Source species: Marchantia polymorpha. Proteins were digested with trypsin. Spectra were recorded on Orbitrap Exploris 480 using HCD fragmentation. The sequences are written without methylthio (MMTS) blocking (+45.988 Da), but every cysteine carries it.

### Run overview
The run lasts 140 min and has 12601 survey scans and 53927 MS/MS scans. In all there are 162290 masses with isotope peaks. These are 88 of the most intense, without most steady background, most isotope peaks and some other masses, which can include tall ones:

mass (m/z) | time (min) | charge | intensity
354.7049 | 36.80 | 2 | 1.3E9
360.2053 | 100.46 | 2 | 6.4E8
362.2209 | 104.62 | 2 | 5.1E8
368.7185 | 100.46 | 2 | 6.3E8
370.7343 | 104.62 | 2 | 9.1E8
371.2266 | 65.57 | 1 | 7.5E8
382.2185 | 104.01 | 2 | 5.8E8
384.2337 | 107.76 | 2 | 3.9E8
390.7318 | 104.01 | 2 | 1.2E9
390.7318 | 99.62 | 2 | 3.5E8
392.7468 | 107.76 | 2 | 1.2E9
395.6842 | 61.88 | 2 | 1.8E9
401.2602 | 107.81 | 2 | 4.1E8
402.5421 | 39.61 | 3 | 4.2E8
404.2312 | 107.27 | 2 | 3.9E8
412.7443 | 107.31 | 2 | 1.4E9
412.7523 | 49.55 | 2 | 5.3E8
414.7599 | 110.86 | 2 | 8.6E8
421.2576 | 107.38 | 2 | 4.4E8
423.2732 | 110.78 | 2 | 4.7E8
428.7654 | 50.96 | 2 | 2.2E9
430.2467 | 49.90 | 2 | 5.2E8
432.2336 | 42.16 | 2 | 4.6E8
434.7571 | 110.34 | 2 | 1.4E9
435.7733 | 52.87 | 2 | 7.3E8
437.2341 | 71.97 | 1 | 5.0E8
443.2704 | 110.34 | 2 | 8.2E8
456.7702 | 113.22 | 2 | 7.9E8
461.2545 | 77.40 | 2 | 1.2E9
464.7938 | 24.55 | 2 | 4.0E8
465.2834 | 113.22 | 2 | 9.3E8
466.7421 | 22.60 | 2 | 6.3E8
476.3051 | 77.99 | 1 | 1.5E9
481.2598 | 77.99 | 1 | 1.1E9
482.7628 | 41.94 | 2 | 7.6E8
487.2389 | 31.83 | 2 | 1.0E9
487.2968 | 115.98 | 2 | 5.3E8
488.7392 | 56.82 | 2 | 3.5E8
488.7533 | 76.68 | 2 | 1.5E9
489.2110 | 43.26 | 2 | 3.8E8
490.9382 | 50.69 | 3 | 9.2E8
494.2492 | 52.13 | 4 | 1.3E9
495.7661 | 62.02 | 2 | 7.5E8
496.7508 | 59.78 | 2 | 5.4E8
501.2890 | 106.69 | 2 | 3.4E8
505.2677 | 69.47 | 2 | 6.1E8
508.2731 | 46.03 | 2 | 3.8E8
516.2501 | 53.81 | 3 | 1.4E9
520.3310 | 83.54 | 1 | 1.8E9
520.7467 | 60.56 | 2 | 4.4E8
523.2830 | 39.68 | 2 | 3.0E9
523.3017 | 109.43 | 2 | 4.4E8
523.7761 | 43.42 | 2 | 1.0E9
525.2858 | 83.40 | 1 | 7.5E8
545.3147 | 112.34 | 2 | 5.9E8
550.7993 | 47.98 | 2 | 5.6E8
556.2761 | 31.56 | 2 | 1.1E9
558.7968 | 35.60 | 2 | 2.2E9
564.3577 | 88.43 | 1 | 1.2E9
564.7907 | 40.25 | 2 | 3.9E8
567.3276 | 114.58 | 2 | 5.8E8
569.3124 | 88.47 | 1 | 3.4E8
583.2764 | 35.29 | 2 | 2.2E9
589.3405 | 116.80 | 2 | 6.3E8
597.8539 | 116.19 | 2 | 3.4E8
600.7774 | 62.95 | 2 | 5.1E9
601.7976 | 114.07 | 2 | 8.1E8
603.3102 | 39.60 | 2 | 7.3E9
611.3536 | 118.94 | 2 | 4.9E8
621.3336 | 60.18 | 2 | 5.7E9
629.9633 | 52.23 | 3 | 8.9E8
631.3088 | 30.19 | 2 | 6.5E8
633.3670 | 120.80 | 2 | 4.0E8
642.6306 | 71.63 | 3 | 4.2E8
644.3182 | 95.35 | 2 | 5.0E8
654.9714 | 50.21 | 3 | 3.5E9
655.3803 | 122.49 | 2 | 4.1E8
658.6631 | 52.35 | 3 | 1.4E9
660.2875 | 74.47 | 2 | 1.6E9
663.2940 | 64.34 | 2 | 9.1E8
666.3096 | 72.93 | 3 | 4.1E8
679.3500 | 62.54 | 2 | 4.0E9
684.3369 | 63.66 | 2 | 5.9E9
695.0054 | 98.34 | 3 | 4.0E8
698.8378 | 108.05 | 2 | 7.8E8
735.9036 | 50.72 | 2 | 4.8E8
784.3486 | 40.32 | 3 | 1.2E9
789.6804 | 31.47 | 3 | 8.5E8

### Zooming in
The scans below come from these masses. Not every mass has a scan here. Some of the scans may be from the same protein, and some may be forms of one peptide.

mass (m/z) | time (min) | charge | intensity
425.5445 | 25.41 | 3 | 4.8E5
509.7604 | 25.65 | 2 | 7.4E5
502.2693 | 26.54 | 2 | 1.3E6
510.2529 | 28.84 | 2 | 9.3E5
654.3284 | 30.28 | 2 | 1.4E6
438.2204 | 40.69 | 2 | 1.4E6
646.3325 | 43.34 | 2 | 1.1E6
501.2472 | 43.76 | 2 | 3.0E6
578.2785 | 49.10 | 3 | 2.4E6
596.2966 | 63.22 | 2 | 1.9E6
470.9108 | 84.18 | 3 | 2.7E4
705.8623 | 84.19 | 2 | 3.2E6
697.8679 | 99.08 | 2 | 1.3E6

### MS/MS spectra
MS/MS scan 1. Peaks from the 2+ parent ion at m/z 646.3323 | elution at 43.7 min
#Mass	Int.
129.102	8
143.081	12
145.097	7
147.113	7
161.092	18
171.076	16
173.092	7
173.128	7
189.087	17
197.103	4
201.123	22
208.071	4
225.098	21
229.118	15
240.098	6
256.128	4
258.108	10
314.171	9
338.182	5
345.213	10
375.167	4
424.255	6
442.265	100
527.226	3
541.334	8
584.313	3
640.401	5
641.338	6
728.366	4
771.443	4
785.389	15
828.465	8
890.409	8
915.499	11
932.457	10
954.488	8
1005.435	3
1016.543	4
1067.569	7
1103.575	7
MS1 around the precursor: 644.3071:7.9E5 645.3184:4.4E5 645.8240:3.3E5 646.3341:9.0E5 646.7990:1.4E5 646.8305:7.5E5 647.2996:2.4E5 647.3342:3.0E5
Interpretation: STSTSGMVVPPTK (0.99)
From: UDP-glucose 4,6-dehydratase (AXG93_4666s1170, A0A176W4M3)
Fragment matches: y4 (442.265); a2 (161.092); b2 (189.087); b2-H2O (171.076); y9 (915.499); y3 (345.213); b3-H2O (258.108); y1-H2O (129.102); y8 (828.465); y5 (541.334); y1 (147.113); y11 (1103.575); y4-H2O (424.255); y6 (640.401); y10 (1016.543); y7 (771.443); internal SGMV (375.167)
Probable co-eluting peptide: DGSTFGSGPNTPR [z=2] - y5 (584.313); y6 (641.338); y7 (728.366); y8 (785.389); y9 (932.457)

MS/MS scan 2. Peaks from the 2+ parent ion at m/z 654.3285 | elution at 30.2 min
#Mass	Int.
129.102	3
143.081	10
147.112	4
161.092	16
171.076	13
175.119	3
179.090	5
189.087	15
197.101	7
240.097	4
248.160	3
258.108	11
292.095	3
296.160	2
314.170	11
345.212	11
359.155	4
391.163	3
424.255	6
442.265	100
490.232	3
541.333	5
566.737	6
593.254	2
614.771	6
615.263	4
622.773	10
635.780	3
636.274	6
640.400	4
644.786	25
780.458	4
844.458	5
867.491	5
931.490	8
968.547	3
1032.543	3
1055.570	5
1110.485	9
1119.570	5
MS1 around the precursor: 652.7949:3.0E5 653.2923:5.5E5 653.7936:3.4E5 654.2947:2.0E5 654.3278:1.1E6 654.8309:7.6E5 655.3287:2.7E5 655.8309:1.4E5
Compared with scan 1, the neutral mass is about 15.99 Da heavier. Recurring here: that scan's b2, y1, y3, y4, y5 and y6. Shifted by that mass: scan 1's y8 to 844.458, y9 to 931.490, y10 to 1032.543, y11 to 1119.570.
Interpretation: STSTSGM(+15.99)VVPPTK (0.99)
From: UDP-glucose 4,6-dehydratase (AXG93_4666s1170, A0A176W4M3)
Fragment matches: y4 (442.265); a2 (161.092); b2 (189.087); b2-H2O (171.076); y3 (345.212); b3-H2O (258.108); y9 (931.490); y4-H2O (424.255); y5 (541.333); y11 (1119.570); y11-CH4SO (1055.570); y9-CH4SO (867.491); y8 (844.458); y8-CH4SO (780.458); b4-H2O (359.155); y1 (147.112); y6 (640.400); y1-H2O (129.102); y10 (1032.543); y2 (248.160); internal SGM(+15.99) (292.095); internal SGM(+15.99)V (391.163); internal PPT (296.160)

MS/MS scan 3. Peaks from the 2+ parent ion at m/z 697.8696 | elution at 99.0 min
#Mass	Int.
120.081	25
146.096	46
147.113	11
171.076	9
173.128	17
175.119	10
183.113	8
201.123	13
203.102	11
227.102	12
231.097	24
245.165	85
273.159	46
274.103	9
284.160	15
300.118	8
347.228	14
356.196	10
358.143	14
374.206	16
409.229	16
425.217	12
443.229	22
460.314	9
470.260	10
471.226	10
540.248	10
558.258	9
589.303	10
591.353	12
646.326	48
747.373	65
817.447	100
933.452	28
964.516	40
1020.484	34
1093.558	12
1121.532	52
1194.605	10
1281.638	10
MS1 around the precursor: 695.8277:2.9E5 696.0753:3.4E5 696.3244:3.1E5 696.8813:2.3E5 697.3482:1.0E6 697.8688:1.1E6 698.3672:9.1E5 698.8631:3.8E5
Interpretation: LSTEFPEMLSIK (0.90)
From: UDP-glucose 4,6-dehydratase (AXG93_4666s1170, A0A176W4M3)
Fragment matches: y7 (817.447); y8 (964.516); imm(F) (120.081); a2 (173.128); y7²⁺ (409.229); b3-H2O (284.160); y3 (347.228); internal PEM (358.143); b2 (201.123); y9 (1093.558); y5 (591.353); y1 (147.113); y10 (1194.605); y11 (1281.638); internal PEML (471.226); internal PEMLS (558.258); y4 (460.314); b2-H2O (183.113)

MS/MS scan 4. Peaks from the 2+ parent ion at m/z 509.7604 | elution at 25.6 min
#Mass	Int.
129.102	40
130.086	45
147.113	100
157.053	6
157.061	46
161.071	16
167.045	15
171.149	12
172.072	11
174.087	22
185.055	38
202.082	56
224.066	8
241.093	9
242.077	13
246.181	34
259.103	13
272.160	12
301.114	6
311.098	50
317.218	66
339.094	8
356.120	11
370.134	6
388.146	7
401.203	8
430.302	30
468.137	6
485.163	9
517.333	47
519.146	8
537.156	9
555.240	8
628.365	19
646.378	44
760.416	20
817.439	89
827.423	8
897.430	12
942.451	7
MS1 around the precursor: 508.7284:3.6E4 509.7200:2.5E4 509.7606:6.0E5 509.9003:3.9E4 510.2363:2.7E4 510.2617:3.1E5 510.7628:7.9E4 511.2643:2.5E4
Interpretation: SNGNESIAVK (0.99)
From: UDP-glucose 4,6-dehydratase (AXG93_4666s1170, A0A176W4M3)
Fragment matches: y1 (147.113); y8 (817.439); y3 (317.218); b2 (202.082); y5 (517.333); y1-NH3 (130.086); y6 (646.378); y1-H2O (129.102); b2-NH3 (185.055); y2 (246.181); y4 (430.302); a2 (174.087); y7 (760.416); y6-H2O (628.365); b3-NH3 (242.077); b3 (259.103); internal SIA (272.160); internal NG (172.072); b4-NH3 (356.120); b3-H2O (241.093); b5-NH3 (485.163); internal ESIA (401.203); internal GNES (388.146); internal GNE (301.114)

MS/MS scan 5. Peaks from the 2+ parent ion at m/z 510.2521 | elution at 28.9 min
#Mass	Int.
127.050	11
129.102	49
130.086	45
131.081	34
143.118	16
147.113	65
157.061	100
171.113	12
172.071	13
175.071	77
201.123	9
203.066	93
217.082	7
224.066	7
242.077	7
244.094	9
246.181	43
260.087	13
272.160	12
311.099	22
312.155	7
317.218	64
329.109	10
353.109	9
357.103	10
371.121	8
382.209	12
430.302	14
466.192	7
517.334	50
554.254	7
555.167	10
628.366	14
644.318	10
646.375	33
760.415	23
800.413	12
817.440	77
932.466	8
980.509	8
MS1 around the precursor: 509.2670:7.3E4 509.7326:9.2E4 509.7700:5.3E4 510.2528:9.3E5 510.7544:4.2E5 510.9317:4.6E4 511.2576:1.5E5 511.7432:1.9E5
Against scan 4, the neutral mass is about 0.98 Da heavier. The peaks in common include that scan's y1, y2, y3, y4, y5, y6, y7 and y8. Moved by the same mass: scan 4's b2 to 203.066, b3 to 260.087.
Interpretation: SN(+0.98)GNESIAVK (0.98)
From: UDP-glucose 4,6-dehydratase (AXG93_4666s1170, A0A176W4M3)
Fragment matches: b2 (203.066); a2 (175.071); y8 (817.440); y1 (147.113); y3 (317.218); y5 (517.334); y1-H2O (129.102); y1-NH3 (130.086); y2 (246.181); y6 (646.375); y7 (760.415); internal AV-CO (143.118); y6-H2O (628.366); y4 (430.302); internal GN (172.071); b3 (260.087); y8-NH3 (800.413); internal AV (171.113); internal SIA (272.160); b4-NH3 (357.103); internal NE (244.094); internal SI (201.123); y9 (932.466); internal ES (217.082); b3-H2O (242.077)

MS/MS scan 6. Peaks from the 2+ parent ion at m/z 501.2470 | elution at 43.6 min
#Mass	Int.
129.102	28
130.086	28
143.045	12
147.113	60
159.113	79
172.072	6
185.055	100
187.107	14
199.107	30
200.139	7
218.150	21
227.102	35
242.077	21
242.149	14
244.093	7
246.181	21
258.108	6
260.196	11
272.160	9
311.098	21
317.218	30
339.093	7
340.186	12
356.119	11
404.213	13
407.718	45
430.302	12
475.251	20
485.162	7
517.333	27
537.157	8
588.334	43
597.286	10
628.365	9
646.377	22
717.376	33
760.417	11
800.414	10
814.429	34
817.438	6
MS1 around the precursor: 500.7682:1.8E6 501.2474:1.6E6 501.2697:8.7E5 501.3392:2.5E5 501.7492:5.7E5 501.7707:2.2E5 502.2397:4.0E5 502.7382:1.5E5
Compared with scan 4, the neutral mass is about 17.03 Da lighter. Recurring here: scan 4's y1, y2, y3, y4, y5, y6, y7 and y8. Shifted by that mass: scan 4's b2 to 185.055, b3 to 242.077.
Interpretation: SN(-17.03)GNESIAVK (0.75) or anything else (0.25)
From: UDP-glucose 4,6-dehydratase (AXG93_4666s1170, A0A176W4M3), if the peptide is right
Fragment matches: b2 (185.055); y1 (147.113); y3 (317.218); y1-H2O (129.102); y1-NH3 (130.086); y5 (517.333); y6 (646.377); b3 (242.077); y2 (246.181); y4 (430.302); b4 (356.119); y7 (760.417); y8-NH3 (800.414); y6-H2O (628.365); internal SIA (272.160); b5 (485.162); internal NE (244.093); b4-NH3 (339.093); y8 (817.438); internal GN (172.072)

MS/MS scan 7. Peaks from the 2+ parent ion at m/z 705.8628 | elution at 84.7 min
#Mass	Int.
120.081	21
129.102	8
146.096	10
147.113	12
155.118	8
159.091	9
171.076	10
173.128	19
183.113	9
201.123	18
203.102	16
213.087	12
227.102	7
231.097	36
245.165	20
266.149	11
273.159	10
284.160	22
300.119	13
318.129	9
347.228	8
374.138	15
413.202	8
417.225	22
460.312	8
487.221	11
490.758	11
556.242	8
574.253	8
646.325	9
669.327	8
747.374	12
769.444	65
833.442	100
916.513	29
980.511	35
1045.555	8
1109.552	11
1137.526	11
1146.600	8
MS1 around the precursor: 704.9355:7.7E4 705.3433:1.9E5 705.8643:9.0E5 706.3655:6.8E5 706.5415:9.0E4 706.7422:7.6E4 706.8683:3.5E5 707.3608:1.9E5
Against scan 3, this peptide measures about 15.99 Da heavier. Shared peaks include that scan's b2, y1, y3 and y4. Shifted by that mass, divided by the ion's charge: that scan's y7 to 833.442, y7²⁺ to 417.225, y8 to 980.511, y9 to 1109.552.
Interpretation: LSTEFPEM(+15.99)LSIK (0.99)
From: UDP-glucose 4,6-dehydratase (AXG93_4666s1170, A0A176W4M3)
Fragment matches: y7 (833.442); y7-CH4SO (769.444); internal TE (231.097); y8 (980.511); y8-CH4SO (916.513); b3-H2O (284.160); y7²⁺ (417.225); imm(F) (120.081); a2 (173.128); b2 (201.123); internal TE-CO (203.102); internal PEM(+15.99) (374.138); internal STE-H2O (300.119); internal TE-H2O (213.087); y1 (147.113); y9 (1109.552); internal PEM(+15.99)L (487.221); y8²⁺ (490.758); internal STE (318.129); b2-H2O (183.113); y1-H2O (129.102); y3 (347.228); y10-CH4SO (1146.600); y9-CH4SO (1045.555); internal PEM(+15.99)LS (574.253); b4-H2O (413.202); y4 (460.312); internal PE (227.102)

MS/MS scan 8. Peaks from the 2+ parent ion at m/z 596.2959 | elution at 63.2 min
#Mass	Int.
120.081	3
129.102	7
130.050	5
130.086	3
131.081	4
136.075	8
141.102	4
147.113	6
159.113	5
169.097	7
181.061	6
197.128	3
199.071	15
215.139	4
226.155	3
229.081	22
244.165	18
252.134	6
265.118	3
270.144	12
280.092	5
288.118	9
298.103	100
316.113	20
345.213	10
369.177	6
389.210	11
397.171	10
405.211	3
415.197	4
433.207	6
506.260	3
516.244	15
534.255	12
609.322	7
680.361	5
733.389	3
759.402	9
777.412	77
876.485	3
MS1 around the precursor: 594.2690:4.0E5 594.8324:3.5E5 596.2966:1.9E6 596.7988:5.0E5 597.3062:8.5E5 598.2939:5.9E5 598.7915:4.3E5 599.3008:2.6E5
Interpretation: (+42.01)-GESVPATYTPK (0.99)
From: UDP-glucose 4,6-dehydratase (AXG93_4666s1170, A0A176W4M3)
Fragment matches: b3-H2O (298.103); y7 (777.412); b2 (229.081); b3 (316.113); y2 (244.165); internal PATYT (534.255); internal PAT (270.144); y7²⁺ (389.210); b4-H2O (397.171); y3 (345.213); a3 (288.118); y7-H2O (759.402); imm(Y) (136.075); y5 (609.322); y1-H2O (129.102); internal PA (169.097); y1 (147.113); internal PATY (433.207); internal PAT-H2O (252.134); y6 (680.361); internal PA-CO (141.102); y2-H2O (226.155); y8 (876.485); internal TY (265.118); y1-NH3 (130.086); internal VP (197.128)

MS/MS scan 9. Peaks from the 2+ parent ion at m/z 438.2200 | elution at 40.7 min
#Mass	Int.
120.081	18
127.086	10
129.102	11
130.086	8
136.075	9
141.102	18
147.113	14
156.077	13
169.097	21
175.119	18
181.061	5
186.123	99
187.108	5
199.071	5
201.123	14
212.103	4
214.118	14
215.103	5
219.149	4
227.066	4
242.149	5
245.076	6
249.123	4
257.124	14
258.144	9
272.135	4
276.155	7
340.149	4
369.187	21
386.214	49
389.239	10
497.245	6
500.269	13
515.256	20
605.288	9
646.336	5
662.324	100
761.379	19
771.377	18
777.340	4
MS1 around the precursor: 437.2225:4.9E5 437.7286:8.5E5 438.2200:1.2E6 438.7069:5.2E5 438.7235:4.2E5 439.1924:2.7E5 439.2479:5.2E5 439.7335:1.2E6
Interpretation: NVFEPNR (0.95)
From: a variant or close relative of UDP-glucose 4,6-dehydratase (AXG93_4666s1170, A0A176W4M3)
Fragment matches: y5 (662.324); a2 (186.123); y3 (386.214); y3-NH3 (369.187); y4 (515.256); imm(F) (120.081); y1 (175.119); b2 (214.118); y4-H2O (497.245); internal PN (212.103); y2-NH3 (272.135)

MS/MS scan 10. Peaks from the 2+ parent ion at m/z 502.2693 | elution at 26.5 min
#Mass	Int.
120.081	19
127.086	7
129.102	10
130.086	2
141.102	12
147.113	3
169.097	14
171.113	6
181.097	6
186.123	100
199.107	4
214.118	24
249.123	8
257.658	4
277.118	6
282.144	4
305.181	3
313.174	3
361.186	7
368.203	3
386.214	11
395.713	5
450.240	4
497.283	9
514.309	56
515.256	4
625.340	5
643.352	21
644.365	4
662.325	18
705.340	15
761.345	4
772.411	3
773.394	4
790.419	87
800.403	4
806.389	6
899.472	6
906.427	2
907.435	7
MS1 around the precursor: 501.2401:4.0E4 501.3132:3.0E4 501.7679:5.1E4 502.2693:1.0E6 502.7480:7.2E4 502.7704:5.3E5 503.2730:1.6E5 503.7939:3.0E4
Against scan 9, the neutral mass is about 128.10 Da heavier. The peaks in common include scan 9's b2. Moved by the same mass: that scan's y3 to 514.309 (y4 here), y4 to 643.352 (y5 here), y5 to 790.419 (y6 here).
Interpretation: NVFEPNRK (0.98)
From: a variant or close relative of UDP-glucose 4,6-dehydratase (AXG93_4666s1170, A0A176W4M3)
Fragment matches: a2 (186.123); y6 (790.419); y4 (514.309); b2 (214.118); y5 (643.352); imm(F) (120.081); y1-H2O (129.102); y4-NH3 (497.283); internal FE-CO (249.123); b3 (361.186); internal FE (277.118); y5-H2O (625.340); y6²⁺ (395.713); y6-NH3 (773.394); y4²⁺ (257.658); y5-H2O²⁺ (313.174); y1 (147.113); y6-H2O (772.411); internal PNR (368.203); y1-NH3 (130.086)

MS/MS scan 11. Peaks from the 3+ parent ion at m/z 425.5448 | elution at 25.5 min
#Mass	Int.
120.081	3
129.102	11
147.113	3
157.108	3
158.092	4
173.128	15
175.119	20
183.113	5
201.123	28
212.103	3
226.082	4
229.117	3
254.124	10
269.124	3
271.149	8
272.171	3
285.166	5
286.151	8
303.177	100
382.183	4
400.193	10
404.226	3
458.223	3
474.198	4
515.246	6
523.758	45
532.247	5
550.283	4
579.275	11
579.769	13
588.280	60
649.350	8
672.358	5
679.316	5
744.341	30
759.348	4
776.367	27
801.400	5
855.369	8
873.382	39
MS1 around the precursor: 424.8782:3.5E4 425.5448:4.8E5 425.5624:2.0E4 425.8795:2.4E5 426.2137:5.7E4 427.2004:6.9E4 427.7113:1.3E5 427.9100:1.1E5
Interpretation: VENRPFNDQR (0.99)
From: UDP-glucose 4,6-dehydratase (AXG93_4666s1170, A0A176W4M3)
Fragment matches: y2 (303.177); y9²⁺ (588.280); y8²⁺ (523.758); a2 (201.123); y6 (776.367); y1 (175.119); y9-NH3²⁺ (579.769); y9-H2O²⁺ (579.275); y3-H2O (400.193); internal NR (271.149); y2-NH3 (286.151); y8-NH3²⁺ (515.246); y2-H2O (285.166); y4 (532.247); y5 (679.316); internal PFND (474.198); y1-NH3 (158.092); y1-H2O (157.108); b2 (229.117); y7-NH3²⁺ (458.223); imm(F) (120.081)

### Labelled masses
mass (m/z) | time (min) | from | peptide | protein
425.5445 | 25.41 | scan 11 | VENRPFNDQR | UDP-glucose 4,6-dehydratase (A0A176W4M3)
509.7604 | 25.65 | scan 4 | SNGNESIAVK | UDP-glucose 4,6-dehydratase (A0A176W4M3)
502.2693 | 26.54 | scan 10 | NVFEPNRK | a variant or close relative of UDP-glucose 4,6-dehydratase (A0A176W4M3)
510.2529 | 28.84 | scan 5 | SN(+0.98)GNESIAVK | UDP-glucose 4,6-dehydratase (A0A176W4M3)
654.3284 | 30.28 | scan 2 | STSTSGM(+15.99)VVPPTK | UDP-glucose 4,6-dehydratase (A0A176W4M3)
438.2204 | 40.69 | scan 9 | NVFEPNR | a variant or close relative of UDP-glucose 4,6-dehydratase (A0A176W4M3)
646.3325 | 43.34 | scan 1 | STSTSGMVVPPTK | UDP-glucose 4,6-dehydratase (A0A176W4M3)
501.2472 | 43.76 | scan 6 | SN(-17.03)GNESIAVK (uncertain) | UDP-glucose 4,6-dehydratase (A0A176W4M3), if the peptide is right
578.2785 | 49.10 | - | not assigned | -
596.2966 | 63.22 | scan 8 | (+42.01)-GESVPATYTPK | UDP-glucose 4,6-dehydratase (A0A176W4M3)
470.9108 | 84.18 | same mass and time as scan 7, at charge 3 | LSTEFPEM(+15.99)LSIK | UDP-glucose 4,6-dehydratase (A0A176W4M3)
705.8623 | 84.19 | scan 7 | LSTEFPEM(+15.99)LSIK | UDP-glucose 4,6-dehydratase (A0A176W4M3)
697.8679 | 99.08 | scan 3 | LSTEFPEMLSIK | UDP-glucose 4,6-dehydratase (A0A176W4M3)

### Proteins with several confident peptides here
- Scans 1, 2, 3, 4, 5, 7, 8, 9, 10 and 11: 7 peptides of UDP-glucose 4,6-dehydratase (AXG93_4666s1170, A0A176W4M3) or of its close relatives. Scan 6 may belong here too.